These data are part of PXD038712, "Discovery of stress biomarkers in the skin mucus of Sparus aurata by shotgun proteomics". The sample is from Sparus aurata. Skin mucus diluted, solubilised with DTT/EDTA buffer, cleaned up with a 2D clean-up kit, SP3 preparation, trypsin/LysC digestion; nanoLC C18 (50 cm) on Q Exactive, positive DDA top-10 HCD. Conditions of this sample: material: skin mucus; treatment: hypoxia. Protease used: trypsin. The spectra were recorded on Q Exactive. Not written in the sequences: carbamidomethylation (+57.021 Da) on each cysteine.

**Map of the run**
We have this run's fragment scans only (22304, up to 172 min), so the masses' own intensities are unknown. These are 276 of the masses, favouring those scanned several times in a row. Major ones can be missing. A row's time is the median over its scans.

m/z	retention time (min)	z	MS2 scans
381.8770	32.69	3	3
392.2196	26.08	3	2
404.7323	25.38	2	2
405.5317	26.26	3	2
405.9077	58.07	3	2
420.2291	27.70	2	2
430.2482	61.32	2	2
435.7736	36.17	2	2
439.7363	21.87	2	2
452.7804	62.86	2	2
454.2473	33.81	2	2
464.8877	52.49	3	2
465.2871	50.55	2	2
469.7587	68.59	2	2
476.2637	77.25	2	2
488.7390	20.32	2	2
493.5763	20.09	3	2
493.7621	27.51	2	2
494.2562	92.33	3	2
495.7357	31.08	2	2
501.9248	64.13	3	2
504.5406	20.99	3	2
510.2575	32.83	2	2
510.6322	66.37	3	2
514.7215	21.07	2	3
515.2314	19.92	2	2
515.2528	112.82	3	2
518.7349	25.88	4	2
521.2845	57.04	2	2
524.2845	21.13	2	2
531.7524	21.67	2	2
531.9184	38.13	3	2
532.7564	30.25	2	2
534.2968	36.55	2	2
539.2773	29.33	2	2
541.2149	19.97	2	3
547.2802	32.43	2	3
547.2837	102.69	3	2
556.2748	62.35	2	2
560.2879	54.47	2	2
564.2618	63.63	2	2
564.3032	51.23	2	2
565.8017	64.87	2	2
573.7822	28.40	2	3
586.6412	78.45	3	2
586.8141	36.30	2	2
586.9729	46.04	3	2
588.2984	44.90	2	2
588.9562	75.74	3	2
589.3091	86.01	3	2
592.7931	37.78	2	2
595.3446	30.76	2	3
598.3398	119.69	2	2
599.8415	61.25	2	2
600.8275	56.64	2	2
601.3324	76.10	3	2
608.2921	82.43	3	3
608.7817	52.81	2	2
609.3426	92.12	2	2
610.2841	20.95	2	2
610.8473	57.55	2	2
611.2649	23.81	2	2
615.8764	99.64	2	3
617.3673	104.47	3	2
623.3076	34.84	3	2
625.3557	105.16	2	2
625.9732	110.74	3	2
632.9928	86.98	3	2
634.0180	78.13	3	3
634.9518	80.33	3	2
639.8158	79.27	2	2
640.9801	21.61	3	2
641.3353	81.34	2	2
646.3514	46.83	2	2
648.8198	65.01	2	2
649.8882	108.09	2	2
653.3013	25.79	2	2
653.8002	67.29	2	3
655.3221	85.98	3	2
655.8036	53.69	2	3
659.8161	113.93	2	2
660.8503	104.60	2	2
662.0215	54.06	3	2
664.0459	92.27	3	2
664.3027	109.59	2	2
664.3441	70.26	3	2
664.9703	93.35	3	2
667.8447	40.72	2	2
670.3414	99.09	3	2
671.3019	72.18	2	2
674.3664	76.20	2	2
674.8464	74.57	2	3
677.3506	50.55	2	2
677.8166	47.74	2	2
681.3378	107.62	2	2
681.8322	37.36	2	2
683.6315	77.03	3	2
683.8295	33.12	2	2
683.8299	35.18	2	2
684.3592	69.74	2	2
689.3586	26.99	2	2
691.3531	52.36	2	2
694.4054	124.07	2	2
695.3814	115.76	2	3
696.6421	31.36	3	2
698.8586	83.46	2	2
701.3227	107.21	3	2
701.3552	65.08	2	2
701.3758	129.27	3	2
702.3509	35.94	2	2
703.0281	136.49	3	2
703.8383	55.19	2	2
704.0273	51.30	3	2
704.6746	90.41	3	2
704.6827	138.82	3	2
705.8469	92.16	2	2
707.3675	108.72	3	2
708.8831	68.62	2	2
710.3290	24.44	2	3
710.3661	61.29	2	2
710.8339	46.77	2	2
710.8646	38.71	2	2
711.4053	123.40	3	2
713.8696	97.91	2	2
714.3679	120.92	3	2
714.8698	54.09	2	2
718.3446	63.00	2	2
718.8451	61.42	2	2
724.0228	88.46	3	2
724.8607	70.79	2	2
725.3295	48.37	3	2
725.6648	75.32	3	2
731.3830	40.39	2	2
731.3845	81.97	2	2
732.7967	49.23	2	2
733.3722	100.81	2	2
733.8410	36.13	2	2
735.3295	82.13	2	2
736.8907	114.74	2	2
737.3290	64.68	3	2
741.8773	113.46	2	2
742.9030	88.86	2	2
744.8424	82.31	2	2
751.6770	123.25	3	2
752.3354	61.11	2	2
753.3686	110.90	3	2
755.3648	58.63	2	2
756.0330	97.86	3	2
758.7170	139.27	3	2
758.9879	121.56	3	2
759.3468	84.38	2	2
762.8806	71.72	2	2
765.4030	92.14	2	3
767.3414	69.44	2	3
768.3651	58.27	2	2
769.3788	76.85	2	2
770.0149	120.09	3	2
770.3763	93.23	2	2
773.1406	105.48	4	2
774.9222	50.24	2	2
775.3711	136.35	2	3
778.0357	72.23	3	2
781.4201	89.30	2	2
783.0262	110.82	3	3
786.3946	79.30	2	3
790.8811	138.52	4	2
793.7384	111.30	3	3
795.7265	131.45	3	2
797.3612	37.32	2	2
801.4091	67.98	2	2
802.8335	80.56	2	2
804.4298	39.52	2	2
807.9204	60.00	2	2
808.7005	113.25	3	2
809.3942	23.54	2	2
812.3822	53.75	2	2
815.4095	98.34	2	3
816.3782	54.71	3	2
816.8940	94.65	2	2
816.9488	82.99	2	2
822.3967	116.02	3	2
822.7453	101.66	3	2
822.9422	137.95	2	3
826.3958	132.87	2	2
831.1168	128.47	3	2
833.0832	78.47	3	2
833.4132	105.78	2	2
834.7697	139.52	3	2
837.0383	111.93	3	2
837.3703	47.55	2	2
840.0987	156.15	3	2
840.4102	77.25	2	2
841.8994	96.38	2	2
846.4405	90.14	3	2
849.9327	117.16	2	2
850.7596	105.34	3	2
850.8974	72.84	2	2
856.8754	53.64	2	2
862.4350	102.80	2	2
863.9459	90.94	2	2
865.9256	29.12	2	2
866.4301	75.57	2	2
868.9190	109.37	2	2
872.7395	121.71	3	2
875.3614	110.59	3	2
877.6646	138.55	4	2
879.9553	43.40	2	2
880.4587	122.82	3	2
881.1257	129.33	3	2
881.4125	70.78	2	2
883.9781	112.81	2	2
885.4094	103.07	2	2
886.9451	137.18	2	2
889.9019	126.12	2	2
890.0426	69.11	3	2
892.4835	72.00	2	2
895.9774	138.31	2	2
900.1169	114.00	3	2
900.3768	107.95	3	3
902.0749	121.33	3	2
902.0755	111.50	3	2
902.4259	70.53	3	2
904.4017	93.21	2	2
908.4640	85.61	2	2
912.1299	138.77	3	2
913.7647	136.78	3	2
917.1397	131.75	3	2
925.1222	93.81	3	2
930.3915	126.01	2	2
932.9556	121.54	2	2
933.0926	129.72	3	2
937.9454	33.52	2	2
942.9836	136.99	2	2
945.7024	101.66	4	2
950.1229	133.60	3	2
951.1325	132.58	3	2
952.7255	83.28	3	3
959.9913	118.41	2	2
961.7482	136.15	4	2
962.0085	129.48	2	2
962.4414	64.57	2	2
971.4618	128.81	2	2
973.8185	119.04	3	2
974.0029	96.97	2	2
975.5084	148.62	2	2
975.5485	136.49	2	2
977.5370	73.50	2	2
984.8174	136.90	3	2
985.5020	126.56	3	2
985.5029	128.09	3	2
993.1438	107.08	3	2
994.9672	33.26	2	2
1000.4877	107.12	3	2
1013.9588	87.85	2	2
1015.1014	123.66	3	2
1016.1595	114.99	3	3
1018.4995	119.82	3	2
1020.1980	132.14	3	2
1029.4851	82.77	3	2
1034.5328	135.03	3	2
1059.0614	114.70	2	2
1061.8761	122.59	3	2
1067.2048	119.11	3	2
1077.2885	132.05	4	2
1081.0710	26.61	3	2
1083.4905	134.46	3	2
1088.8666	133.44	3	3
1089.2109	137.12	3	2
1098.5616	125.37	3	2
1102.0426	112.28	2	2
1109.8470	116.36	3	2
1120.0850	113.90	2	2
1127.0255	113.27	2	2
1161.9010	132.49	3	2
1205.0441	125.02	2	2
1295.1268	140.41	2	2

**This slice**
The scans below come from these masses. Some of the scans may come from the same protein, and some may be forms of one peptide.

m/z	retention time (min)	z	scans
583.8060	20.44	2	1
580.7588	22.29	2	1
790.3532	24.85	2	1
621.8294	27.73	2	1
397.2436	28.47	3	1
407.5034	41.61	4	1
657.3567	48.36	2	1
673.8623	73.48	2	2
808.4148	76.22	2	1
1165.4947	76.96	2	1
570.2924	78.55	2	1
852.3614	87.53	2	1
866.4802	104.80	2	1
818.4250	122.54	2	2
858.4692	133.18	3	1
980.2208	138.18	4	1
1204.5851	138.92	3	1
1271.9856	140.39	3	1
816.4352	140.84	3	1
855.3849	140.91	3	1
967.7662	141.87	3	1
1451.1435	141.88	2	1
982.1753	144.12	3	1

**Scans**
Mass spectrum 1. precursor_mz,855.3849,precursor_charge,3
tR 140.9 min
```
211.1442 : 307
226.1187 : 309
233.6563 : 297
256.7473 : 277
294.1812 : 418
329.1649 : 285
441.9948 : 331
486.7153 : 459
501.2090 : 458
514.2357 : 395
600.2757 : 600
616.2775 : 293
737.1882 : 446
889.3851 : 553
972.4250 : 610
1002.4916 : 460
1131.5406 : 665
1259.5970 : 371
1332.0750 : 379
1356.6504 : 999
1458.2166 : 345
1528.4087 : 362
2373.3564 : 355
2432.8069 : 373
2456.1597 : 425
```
Fragment assignments:
int PQ	226.1187
y2	294.1812
b9-H2O^2	486.7153
b4	501.2090
b5	600.2757
b8	889.3851
b9-H2O	972.4250
y8	1002.4916
y9	1131.5406
y10	1259.5970
y11	1356.6504
Call: HFTDVMSATMSPQEYTMEALFK
Reliability: 90%
Competing matches: nothing close
From: ArfGAP with dual PH domains 1 (zgc:92360, A0A671U8X1)

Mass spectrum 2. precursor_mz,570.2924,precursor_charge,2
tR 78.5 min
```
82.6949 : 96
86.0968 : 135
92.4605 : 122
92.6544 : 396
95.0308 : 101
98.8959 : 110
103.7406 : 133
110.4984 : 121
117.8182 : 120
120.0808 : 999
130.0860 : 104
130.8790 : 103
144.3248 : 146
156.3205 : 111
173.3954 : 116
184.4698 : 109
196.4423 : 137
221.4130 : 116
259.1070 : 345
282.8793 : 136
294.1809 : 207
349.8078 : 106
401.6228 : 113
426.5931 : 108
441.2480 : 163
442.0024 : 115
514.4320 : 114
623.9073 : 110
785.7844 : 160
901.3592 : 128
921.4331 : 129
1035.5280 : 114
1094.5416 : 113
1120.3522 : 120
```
Fragment assignments: no assignments
Call: unidentified

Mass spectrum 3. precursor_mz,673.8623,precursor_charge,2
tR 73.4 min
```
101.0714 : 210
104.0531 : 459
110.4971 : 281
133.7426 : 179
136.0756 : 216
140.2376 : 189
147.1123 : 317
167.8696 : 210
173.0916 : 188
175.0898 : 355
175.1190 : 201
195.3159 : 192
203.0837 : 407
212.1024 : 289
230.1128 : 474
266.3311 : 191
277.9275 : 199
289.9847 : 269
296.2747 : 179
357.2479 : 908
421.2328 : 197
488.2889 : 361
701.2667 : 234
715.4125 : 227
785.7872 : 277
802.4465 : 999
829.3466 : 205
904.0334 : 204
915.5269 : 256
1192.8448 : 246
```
Fragment assignments:
imm. Q	101.0714
imm. M	104.0531
y1	147.1123
int AT	173.0916
a2	175.0898
b2	203.0837
int TQ-H2O	212.1024
int TQ	230.1128
y3	357.2479
y4	488.2889
y7	715.4125
y8	802.4465
y9	915.5269
Call: MATQLSGAVMPIK
Reliability: 99%
Competing matches: nothing close
From: 60S ribosomal protein L13 (RPL13, A0A671XSV9)

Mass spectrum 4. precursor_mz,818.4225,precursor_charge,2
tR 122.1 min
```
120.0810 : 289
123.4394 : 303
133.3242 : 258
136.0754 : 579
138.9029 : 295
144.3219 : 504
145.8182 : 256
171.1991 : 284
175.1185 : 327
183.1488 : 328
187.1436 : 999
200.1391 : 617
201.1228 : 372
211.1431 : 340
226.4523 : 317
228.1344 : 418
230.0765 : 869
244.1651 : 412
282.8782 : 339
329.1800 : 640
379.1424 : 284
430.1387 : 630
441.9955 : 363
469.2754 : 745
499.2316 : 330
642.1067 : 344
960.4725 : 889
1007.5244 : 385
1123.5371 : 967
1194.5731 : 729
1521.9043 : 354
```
Fragment assignments:
imm. F	120.0810
imm. Y	136.0754
y1	175.1185
a2	187.1436
b3	329.1800
y8	960.4725
y9	1123.5371
y10	1194.5731
Call: TLNLAYSSIFSTYR
Reliability: 90%
Competing matches: nothing close
From: Cytoplasmic FMR1-interacting protein (CYFIP1, A0A671VVB8)

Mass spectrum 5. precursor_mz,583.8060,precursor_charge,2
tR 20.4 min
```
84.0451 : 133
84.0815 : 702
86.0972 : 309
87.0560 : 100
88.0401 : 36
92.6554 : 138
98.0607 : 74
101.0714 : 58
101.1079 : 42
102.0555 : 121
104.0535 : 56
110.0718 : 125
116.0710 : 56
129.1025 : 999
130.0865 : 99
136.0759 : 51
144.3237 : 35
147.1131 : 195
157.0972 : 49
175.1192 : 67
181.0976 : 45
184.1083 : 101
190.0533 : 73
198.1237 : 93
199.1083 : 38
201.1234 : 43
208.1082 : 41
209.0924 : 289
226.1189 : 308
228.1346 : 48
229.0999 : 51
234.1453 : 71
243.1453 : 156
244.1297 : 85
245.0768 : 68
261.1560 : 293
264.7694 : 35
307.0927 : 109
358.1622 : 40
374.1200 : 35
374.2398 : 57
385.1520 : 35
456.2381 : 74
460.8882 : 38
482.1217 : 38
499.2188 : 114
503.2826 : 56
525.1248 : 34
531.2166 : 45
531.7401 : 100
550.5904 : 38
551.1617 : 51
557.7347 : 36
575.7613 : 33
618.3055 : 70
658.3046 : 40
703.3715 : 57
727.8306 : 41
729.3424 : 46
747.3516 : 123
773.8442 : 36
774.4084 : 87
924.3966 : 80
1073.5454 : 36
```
Fragment assignments:
imm. E-H2O	84.0451
imm. K-NH3	84.0815
imm. L/I	86.0972
imm. N	87.0560
imm. D	88.0401
a1	101.1079
imm. E	102.0555
y1-H2O	129.1025
y1-NH3	130.0865
imm. Y	136.0759
y1	147.1131
y2-H2O	243.1453
y2-NH3	244.1297
y2	261.1560
int DEI	358.1622
int EDE	374.1200
y3	374.2398
y4	503.2826
y5	618.3055
y6-H2O	729.3424
y6	747.3516
Call: KKYEDEINK
Reliability: 99%
Competing matches: nothing close

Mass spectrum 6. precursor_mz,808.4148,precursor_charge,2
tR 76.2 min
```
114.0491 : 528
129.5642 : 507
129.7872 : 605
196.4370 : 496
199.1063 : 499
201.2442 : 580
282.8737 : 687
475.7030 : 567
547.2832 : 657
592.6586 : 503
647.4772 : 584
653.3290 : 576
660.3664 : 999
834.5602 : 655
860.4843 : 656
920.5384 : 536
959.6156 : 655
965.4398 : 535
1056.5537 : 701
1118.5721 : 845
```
Fragment assignments:
y5	547.2832
y6	660.3664
y8	860.4843
y10	1118.5721
Call: ETPGLEETVLQNASK
Reliability: 90%
Competing matches: nothing close
From: SAM domain-containing protein (A0A671XRX4)

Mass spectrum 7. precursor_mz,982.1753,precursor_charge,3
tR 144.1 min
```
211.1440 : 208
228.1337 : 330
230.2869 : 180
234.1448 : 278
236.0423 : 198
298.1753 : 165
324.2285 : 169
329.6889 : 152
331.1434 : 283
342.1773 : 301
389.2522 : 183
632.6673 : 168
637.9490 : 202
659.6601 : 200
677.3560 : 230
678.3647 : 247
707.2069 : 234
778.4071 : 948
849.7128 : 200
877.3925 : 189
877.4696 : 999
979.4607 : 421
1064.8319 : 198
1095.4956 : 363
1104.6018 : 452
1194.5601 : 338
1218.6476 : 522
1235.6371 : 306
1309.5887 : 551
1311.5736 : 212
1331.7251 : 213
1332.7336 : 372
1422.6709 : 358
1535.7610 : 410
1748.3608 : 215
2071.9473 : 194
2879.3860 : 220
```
Fragment assignments:
int ICG	331.1434
int LNN	342.1773
y7	677.3560
y8	778.4071
y9	877.4696
y11	1104.6018
y12	1218.6476
y13	1331.7251
Call: EKEPSSDAVINICGILNNLVTSSSVAAR
Reliability: 60%
Competing matches: nothing close
From: Plakophilin 3a (PKP3, A0A671U3G5), if the peptide is right

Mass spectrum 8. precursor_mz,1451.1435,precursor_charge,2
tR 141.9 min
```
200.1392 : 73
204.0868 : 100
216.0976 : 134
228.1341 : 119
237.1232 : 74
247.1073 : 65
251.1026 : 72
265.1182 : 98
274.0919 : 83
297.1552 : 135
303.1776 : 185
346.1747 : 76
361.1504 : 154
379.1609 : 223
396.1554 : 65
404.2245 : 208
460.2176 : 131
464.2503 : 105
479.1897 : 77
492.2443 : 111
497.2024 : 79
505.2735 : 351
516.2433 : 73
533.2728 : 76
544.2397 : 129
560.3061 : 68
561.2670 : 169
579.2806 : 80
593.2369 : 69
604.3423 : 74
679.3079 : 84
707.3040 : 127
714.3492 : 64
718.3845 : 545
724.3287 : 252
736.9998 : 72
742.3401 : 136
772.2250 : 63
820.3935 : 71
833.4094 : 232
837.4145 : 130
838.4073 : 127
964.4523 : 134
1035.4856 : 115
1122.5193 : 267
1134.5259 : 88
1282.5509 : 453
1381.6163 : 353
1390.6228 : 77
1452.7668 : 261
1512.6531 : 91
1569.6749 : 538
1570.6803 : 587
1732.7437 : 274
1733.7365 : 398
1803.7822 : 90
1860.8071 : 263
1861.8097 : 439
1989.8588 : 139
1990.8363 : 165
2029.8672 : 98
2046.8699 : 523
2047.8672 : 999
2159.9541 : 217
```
Fragment assignments:
int NL-CO	200.1392
int TN	216.0976
int NL	228.1341
a2	237.1232
b2-H2O	247.1073
int SY	251.1026
b2	265.1182
y2	303.1776
b3-H2O	361.1504
b3	379.1609
y3	404.2245
a4	464.2503
b4	492.2443
y4	505.2735
b5-H2O	561.2670
b5	579.2806
y5	604.3423
a6	714.3492
y6	718.3845
b6-H2O	724.3287
b6	742.3401
y7	833.4094
b7-H2O	837.4145
y8	964.4523
y9	1035.4856
y10	1122.5193
y11	1282.5509
y12	1381.6163
y13	1512.6531
y14	1569.6749
y14 iso1	1570.6803
y15	1732.7437
y15 iso1	1733.7365
y16	1803.7822
y17	1860.8071
y17 iso1	1861.8097
y18	1989.8588
y19	2046.8699
y19 iso1	2047.8672
y20	2159.9541
Call: YTNLSYIGEGAYGMVCSAMDNVTTQR
Reliability: 99%
Competing matches: nothing close
From: Mitogen-activated protein kinase (MAPK3, A0A671UCI2)

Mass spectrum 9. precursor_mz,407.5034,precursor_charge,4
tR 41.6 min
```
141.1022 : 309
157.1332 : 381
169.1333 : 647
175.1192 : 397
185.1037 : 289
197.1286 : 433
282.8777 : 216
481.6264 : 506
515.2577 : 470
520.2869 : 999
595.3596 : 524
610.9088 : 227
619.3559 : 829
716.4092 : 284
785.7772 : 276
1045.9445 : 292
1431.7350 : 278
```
Fragment assignments:
a2	157.1332
y1	175.1192
y13^3	481.6264
y11^2	595.3596
Call: IAPRPVAGPLRPQVR
Reliability: 60%
Competing matches: nothing close
From: 60S ribosomal protein L13 (RPL13, A0A671XSV9), if the peptide is right

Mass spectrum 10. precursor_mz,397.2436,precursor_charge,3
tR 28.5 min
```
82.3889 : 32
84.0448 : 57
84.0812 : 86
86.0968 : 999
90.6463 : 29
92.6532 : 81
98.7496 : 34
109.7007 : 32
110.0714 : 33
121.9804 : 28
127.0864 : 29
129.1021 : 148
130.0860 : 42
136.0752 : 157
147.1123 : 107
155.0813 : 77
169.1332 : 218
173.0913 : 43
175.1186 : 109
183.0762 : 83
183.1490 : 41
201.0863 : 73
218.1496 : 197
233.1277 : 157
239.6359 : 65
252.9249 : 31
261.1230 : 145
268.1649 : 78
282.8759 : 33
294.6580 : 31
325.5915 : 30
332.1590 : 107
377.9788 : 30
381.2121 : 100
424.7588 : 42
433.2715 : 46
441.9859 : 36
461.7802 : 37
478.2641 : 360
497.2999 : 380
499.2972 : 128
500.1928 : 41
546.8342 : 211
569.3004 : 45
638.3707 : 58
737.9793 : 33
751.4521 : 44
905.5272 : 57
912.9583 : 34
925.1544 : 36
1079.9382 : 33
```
Fragment assignments:
imm. Q-NH3	84.0448
imm. L/I	86.0968
int GP-CO	127.0864
int GP	155.0813
a2	169.1332
y1	175.1186
b3	268.1649
y7-NH3^2	424.7588
y7^2	433.2715
y8^2	461.7802
y9^2	497.2999
y4	499.2972
y10^2	546.8342
y5-NH3	638.3707
y6-NH3	751.4521
y8-NH3	905.5272
Call: PVAGPLRPQVR
Reliability: 99%
Competing matches: nothing close
From: 60S ribosomal protein L13 (RPL13, A0A671XSV9)

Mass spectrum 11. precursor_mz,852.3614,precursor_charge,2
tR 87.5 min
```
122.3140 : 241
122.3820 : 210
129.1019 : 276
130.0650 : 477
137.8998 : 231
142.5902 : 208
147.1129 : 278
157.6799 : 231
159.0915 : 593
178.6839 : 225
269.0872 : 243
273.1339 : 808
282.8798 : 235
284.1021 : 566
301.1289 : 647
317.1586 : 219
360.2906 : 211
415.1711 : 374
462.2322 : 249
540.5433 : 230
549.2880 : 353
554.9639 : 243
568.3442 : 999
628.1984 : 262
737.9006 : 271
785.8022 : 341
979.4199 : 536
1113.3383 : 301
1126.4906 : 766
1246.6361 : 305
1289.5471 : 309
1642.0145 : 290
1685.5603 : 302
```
Fragment assignments:
y1-H2O	129.1019
y1	147.1129
imm. W	159.0915
a2	273.1339
b2-NH3	284.1021
b2	301.1289
b3	415.1711
y5	549.2880
y9	979.4199
y10	1126.4906
y11	1289.5471
Call: NWNYFADDETDSVK
Reliability: 90%
Competing matches: nothing close
From: DnaJ homolog subfamily C member 2 (DNAJC2, A0A671YCL6)

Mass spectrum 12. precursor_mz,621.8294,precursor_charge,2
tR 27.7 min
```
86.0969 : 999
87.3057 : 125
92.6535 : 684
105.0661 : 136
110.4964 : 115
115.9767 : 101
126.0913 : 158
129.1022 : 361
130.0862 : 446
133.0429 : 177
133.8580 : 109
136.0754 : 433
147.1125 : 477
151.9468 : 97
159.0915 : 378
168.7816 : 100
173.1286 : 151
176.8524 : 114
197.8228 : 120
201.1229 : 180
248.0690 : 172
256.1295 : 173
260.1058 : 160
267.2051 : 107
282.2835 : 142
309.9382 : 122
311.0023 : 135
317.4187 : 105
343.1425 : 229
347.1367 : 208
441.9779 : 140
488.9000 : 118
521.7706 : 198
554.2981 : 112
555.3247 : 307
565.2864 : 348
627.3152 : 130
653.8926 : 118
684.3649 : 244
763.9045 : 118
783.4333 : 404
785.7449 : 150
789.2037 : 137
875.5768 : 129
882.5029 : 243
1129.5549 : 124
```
Fragment assignments:
imm. L/I	86.0969
y1-H2O	129.1022
y1-NH3	130.0862
imm. C(cam)	133.0429
y1	147.1125
a2	173.1286
b2	201.1229
int SC	248.0690
int CV	260.1058
b3-H2O	343.1425
int SCV	347.1367
y9^2	521.7706
y5	555.3247
y10^2	565.2864
y6	684.3649
y7	783.4333
y8	882.5029
y10	1129.5549
Call: ISCVVEHASLK
Reliability: 99%
Competing matches: nothing close
From: HLA class II histocompatibility antigen, DRB1-4 beta chain-like (LOC115577687, A0A671TU64)

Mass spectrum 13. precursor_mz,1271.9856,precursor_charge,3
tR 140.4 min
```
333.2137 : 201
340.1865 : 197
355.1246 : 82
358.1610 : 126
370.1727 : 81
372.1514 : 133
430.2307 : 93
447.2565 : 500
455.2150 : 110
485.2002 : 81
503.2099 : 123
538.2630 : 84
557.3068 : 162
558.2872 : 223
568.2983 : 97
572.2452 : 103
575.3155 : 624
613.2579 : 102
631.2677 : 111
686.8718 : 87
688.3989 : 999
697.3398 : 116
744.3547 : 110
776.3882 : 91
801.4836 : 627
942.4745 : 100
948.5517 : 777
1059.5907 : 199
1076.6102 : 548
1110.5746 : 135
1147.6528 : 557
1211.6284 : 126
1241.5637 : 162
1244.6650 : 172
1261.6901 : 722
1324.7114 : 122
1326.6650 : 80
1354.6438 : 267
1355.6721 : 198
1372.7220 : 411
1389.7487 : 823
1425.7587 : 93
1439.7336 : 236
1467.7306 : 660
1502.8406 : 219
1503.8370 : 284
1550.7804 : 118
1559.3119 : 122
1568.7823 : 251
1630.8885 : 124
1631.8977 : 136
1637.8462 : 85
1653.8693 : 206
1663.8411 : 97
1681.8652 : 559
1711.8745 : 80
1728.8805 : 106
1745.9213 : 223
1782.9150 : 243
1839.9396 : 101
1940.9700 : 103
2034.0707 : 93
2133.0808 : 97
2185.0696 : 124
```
Fragment assignments:
y3	333.2137
int EPL	340.1865
b3	358.1610
int QDQ	372.1514
y4-NH3	430.2307
y4	447.2565
b4	455.2150
y5-H2O	557.3068
y5-NH3	558.2872
b5	568.2983
y5	575.3155
y12-NH3^2	686.8718
y6	688.3989
b6	697.3398
b14-NH3^2	776.3882
y7	801.4836
y8	948.5517
y9-NH3	1059.5907
y9	1076.6102
y10	1147.6528
b11	1241.5637
y11-NH3	1244.6650
y11	1261.6901
b12	1354.6438
y12-NH3	1372.7220
y12	1389.7487
a13	1439.7336
b13	1467.7306
y13	1502.8406
y13 iso1	1503.8370
b14-H2O	1550.7804
y28^2	1559.3119
b14	1568.7823
y14	1630.8885
y14 iso1	1631.8977
a15	1653.8693
b15-H2O	1663.8411
b15	1681.8652
y15	1745.9213
b16	1782.9150
b17	1839.9396
b18	1940.9700
y19	2133.0808
Call: IDEPLEGSEDRIITITGTQDQIQNAQFLLQNSVK
Reliability: 99%
Competing matches: nothing close
From: Heterogeneous nuclear ribonucleoprotein K (HNRNPK, A0A671V346)

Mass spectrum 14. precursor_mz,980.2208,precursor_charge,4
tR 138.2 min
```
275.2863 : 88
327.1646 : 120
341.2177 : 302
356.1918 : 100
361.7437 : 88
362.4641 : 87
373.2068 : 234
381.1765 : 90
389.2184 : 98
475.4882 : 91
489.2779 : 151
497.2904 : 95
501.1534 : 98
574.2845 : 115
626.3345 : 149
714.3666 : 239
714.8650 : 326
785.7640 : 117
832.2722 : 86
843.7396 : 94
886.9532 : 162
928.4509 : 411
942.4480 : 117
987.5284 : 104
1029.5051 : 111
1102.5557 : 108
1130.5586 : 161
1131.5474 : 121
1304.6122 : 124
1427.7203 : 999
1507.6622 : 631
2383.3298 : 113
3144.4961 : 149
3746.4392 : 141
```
Fragment assignments:
int LNQ	356.1918
int TGLT	373.2068
y5	489.2779
y6	626.3345
y13^2	714.3666
y13^2 iso1	714.8650
y9	987.5284
y10	1102.5557
y13	1427.7203
b14	1507.6622
Call: SMSCPSTGLTEENLNQIGQVASSVPVEDFTIHGGLSR
Reliability: 60%
Competing matches: nothing close
From: 2-oxoglutarate dehydrogenase complex component E1 (OGDH, A0A671TLU4), if the peptide is right

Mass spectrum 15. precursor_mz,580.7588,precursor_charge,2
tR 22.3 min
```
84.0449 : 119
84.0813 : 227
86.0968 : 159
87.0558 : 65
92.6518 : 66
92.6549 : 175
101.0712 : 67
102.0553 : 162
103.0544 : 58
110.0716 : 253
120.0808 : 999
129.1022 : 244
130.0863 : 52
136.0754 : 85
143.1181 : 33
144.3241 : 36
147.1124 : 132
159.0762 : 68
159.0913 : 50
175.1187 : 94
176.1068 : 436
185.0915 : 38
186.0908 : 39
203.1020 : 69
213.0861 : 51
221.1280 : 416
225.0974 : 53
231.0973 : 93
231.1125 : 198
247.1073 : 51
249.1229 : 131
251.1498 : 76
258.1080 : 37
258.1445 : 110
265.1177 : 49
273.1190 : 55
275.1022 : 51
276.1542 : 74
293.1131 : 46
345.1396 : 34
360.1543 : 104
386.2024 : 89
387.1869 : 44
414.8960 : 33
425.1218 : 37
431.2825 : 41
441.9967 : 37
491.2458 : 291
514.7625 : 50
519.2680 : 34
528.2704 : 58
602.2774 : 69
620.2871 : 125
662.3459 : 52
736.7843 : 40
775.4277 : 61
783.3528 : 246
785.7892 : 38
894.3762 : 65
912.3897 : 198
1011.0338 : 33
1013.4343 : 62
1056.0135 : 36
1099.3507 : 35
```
Fragment assignments:
imm. E-H2O	84.0449
imm. K-NH3	84.0813
imm. Q	101.0712
imm. E	102.0553
imm. F	120.0808
y1-H2O	129.1022
y1-NH3	130.0863
imm. Y	136.0754
y1	147.1124
int TE-CO	203.1020
int TE-H2O	213.0861
a2	221.1280
int TE	231.0973
b2-H2O	231.1125
b2	249.1229
int QE	258.1080
y2-H2O	258.1445
int EY-CO	265.1177
int EY-H2O	275.1022
y2	276.1542
int EY	293.1131
int ESQ	345.1396
b3-H2O	360.1543
y3-H2O	386.2024
y3-NH3	387.1869
y4	491.2458
y5-H2O	602.2774
y5	620.2871
y6	783.3528
y7-H2O	894.3762
y7	912.3897
y8	1013.4343
Call: FTEYESQEK
Reliability: 99%
Competing matches: nothing close
From: TAR DNA-binding protein 43 (TARDBP, A0A671WC67)

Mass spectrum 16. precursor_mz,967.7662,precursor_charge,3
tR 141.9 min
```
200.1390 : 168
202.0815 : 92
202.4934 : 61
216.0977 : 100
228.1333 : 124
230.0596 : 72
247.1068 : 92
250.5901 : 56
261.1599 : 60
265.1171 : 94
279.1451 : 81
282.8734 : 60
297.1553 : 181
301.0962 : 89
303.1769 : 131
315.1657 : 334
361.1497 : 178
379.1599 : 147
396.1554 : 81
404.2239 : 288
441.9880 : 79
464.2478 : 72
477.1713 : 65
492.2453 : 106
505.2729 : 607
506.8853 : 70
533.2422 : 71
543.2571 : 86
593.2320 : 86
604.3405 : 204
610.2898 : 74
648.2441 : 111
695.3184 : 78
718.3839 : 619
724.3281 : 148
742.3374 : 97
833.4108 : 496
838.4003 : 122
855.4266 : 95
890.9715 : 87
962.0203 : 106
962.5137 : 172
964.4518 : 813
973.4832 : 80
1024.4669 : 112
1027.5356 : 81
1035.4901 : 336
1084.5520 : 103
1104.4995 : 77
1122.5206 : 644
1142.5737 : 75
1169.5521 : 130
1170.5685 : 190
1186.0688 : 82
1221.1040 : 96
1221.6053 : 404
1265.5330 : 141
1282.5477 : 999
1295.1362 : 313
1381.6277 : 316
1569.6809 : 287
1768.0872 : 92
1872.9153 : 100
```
The same neutral mass as scan 8, in a different charge state and at about the same time. Shared peaks include that scan's y6, y7, y8, y9, y10, y11, y12 and y14.
Fragment assignments:
int NL-CO	200.1390
int TN	216.0977
int NL	228.1333
b2-H2O	247.1068
b2	265.1171
int NLS-H2O	297.1553
y2	303.1769
int NLS	315.1657
b3-H2O	361.1497
b3	379.1599
y3	404.2239
a4	464.2478
b4	492.2453
y4	505.2729
y5	604.3405
y6	718.3839
b6-H2O	724.3281
b6	742.3374
y7	833.4108
b7-NH3	838.4003
b7	855.4266
y8	964.4518
b9-NH3	1024.4669
y9	1035.4901
y10-H2O	1104.4995
y10	1122.5206
b11	1169.5521
y11-NH3	1265.5330
y11	1282.5477
y12	1381.6277
y14	1569.6809
Call: YTNLSYIGEGAYGMVCSAMDNVTTQR
Reliability: 99%
Competing matches: nothing close
From: Mitogen-activated protein kinase (MAPK3, A0A671UCI2)

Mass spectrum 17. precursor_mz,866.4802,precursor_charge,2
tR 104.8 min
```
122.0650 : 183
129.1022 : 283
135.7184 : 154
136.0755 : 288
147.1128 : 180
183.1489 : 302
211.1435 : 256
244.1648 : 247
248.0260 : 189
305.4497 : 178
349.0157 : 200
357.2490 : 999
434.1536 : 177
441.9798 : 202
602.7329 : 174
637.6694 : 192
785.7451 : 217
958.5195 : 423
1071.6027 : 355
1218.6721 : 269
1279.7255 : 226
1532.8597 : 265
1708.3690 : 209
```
Fragment assignments:
y1-H2O	129.1022
y1	147.1128
a2	183.1489
b2	211.1435
y3	357.2490
y10	958.5195
y11	1071.6027
y12	1218.6721
Call: LPTTTFIGGSESALPLK
Reliability: 90%
Competing matches: nothing close
From: 2-oxoglutarate dehydrogenase complex component E1 (OGDH, A0A671TLU4)

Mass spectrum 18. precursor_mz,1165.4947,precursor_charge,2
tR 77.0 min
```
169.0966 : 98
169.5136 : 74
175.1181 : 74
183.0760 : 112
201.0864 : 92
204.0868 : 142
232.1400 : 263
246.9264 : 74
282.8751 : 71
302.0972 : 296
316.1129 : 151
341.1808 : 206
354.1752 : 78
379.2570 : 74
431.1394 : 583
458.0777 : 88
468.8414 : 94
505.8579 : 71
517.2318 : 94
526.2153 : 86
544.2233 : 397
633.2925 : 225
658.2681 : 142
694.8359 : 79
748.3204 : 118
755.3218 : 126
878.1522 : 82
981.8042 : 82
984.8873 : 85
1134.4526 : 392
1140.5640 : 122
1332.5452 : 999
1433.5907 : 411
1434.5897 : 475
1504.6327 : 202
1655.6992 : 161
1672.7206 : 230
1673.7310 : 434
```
Fragment assignments:
int PA	169.0966
y1	175.1181
b2-H2O	183.0760
b2	201.0864
y2	232.1400
int ADD	302.0972
b3	316.1129
int PAAT	341.1808
int NPAA	354.1752
b4	431.1394
b5-H2O	526.2153
b5	544.2233
y6	633.2925
b6	658.2681
y7	748.3204
b7	755.3218
y10	1134.4526
y12	1332.5452
y13	1433.5907
y13 iso1	1434.5897
y14	1504.6327
y16-NH3	1655.6992
y16	1672.7206
y16 iso1	1673.7310
Call: (+42.01)-SADDLNPAATPTPCEDTQGDGR
Reliability: 99%
Competing matches: nothing close
From: Platelet-activating factor acetylhydrolase IB subunit alpha1 (PAFAH1B3, A0A671WH66)

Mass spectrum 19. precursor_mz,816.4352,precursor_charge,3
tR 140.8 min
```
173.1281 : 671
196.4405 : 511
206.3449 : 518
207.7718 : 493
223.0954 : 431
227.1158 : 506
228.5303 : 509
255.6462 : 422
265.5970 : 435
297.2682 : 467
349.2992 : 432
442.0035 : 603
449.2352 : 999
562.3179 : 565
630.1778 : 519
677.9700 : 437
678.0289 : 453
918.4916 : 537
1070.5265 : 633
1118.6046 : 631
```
Fragment assignments:
y5	449.2352
y6	562.3179
y9	918.4916
b9-H2O	1070.5265
y11	1118.6046
Call: LCDRLELTSLQSLNEILASGSK
Reliability: 60%
Competing matches: nothing close
From: DnaJ homolog subfamily C member 2 (DNAJC2, A0A671YCL6), if the peptide is right

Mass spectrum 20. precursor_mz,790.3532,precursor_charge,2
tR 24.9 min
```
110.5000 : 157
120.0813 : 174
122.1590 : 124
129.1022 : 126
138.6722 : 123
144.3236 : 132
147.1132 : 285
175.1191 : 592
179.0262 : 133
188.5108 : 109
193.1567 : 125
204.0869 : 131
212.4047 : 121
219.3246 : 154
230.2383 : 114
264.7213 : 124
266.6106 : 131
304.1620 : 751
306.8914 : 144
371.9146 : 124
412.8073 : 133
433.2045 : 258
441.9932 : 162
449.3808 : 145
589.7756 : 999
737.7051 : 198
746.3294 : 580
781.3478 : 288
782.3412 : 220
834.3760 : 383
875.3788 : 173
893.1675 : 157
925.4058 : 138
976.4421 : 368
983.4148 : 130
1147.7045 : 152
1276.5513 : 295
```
Fragment assignments:
imm. F	120.0813
y1	175.1191
y2	304.1620
y3	433.2045
y9^2	589.7756
y6	746.3294
p-H2O^2	781.3478
b8	834.3760
y7	875.3788
b12	1276.5513
Call: GGATDFREPSEEER
Reliability: 90%
Competing matches: nothing close
From: Eukaryotic translation initiation factor 4H (EIF4H, A0A671TVN6)

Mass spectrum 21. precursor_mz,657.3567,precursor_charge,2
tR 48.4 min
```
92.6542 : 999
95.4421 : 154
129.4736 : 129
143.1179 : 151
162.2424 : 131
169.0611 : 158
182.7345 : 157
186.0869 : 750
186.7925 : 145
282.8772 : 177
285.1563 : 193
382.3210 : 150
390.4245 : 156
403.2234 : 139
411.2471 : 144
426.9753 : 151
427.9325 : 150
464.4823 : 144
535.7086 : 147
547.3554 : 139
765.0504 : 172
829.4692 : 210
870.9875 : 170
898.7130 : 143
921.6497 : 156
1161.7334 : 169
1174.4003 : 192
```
Fragment assignments:
b2-NH3	169.0611
b2	186.0869
b3	285.1563
y7	829.4692
Call: GQVAELQEVNVK
Reliability: 90%
Competing matches: nothing close
From: Early endosome antigen 1 (EEA1, A0A671X967)

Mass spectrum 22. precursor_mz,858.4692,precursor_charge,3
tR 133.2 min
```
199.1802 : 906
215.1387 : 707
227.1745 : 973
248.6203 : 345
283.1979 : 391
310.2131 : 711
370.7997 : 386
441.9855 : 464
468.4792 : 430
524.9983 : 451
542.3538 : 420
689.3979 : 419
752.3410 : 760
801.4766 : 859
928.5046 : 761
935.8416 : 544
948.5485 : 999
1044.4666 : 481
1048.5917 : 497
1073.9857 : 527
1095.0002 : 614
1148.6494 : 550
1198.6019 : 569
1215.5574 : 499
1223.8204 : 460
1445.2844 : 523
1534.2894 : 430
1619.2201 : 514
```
Against scan 13, this peptide measures about 1240.55 Da lighter. Recurring here: scan 13's y7 and y8. Shifted by that mass: scan 13's b13 to 227.1745 (b2 here), b16 to 542.3538 (b5 here).
Fragment assignments:
a2	199.1802
b2	227.1745
b3-H2O	310.2131
b5	542.3538
y7	801.4766
y16-H2O^2	928.5046
y8	948.5485
Call: IITITGTQDQIQNAQFLLQNSVK
Reliability: 60%
Competing matches: nothing close
From: Heterogeneous nuclear ribonucleoprotein K (HNRNPK, A0A671V346), if the peptide is right

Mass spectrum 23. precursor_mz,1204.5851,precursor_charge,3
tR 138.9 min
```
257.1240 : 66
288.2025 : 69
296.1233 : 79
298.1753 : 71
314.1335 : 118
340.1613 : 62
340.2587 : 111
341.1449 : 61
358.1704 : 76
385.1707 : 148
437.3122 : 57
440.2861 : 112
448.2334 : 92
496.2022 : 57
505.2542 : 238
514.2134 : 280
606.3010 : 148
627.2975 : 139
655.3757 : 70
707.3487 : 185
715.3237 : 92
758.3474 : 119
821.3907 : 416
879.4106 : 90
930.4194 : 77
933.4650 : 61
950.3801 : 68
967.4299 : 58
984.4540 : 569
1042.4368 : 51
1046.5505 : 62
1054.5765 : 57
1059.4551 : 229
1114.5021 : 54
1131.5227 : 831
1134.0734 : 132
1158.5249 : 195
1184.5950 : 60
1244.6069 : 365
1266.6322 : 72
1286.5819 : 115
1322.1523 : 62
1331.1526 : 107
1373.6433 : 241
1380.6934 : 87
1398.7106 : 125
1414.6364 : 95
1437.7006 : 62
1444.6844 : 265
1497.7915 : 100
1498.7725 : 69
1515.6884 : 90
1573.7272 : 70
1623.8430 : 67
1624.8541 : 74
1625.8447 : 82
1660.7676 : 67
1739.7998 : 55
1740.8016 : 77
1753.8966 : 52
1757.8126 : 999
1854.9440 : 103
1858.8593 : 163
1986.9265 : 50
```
Fragment assignments:
int QQ	257.1240
y2	288.2025
int PSE-H2O	296.1233
int PLS	298.1753
int PSE	314.1335
int QQT-H2O	340.1613
b3	340.2587
int QQT	358.1704
int PSEA	385.1707
b4	437.3122
y3	448.2334
y4	505.2542
int PSEAE	514.2134
y5	606.3010
int PSEAEI	627.2975
y6	707.3487
y7	821.3907
y15^2	879.4106
y8-NH3	967.4299
y8	984.4540
b11	1054.5765
y9-NH3	1114.5021
y9	1131.5227
y10	1244.6069
y11	1373.6433
b14-H2O	1380.6934
b14	1398.7106
y12	1444.6844
y13	1573.7272
b16	1625.8447
y14	1660.7676
y15-H2O	1739.7998
y15-NH3	1740.8016
b17	1753.8966
y15	1757.8126
b18	1854.9440
y16	1858.8593
y17	1986.9265
Call: ILIPLSGSSGETNEVQQTPSEAEIFYNTTGCLR
Reliability: 99%
Competing matches: nothing close
From: Plakophilin 3a (PKP3, A0A671U3G5)

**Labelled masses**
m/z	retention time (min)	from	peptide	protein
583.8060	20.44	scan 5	KKYEDEINK	-
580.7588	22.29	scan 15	FTEYESQEK	TARDBP
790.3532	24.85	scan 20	GGATDFREPSEEER	EIF4H
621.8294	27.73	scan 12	ISCVVEHASLK	HLA class II histocompatibility antigen, DRB1-4 beta chain-like (A0A671TU64)
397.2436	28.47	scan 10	PVAGPLRPQVR	RPL13
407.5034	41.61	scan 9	IAPRPVAGPLRPQVR (uncertain)	RPL13, if the peptide is right
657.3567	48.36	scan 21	GQVAELQEVNVK	EEA1
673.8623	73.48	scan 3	MATQLSGAVMPIK	RPL13
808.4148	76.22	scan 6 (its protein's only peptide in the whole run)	ETPGLEETVLQNASK	SAM domain-containing protein (A0A671XRX4) (rests on one peptide)
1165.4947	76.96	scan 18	(+42.01)-SADDLNPAATPTPCEDTQGDGR	PAFAH1B3
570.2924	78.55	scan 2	unknown	-
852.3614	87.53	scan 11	NWNYFADDETDSVK	DNAJC2
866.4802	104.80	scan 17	LPTTTFIGGSESALPLK	OGDH
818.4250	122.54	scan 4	TLNLAYSSIFSTYR	CYFIP1
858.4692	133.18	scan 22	IITITGTQDQIQNAQFLLQNSVK (uncertain)	HNRNPK, if the peptide is right
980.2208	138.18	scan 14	SMSCPSTGLTEENLNQIGQVASSVPVEDFTIHGGLSR (uncertain)	OGDH, if the peptide is right
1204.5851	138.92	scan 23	ILIPLSGSSGETNEVQQTPSEAEIFYNTTGCLR	PKP3
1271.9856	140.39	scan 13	IDEPLEGSEDRIITITGTQDQIQNAQFLLQNSVK	HNRNPK
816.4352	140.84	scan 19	LCDRLELTSLQSLNEILASGSK (uncertain)	DNAJC2, if the peptide is right
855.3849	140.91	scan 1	HFTDVMSATMSPQEYTMEALFK	ArfGAP with dual PH domains 1 (A0A671U8X1)
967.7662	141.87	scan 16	YTNLSYIGEGAYGMVCSAMDNVTTQR	MAPK3
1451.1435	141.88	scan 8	YTNLSYIGEGAYGMVCSAMDNVTTQR	MAPK3
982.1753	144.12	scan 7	EKEPSSDAVINICGILNNLVTSSSVAAR (uncertain)	PKP3, if the peptide is right

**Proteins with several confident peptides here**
- Scans 3 and 10: 2 peptides of 60S ribosomal protein L13 (RPL13, A0A671XSV9). These scans cover residues 50-60 and 146-158 of its 211 residues. Scan 9 may belong here too.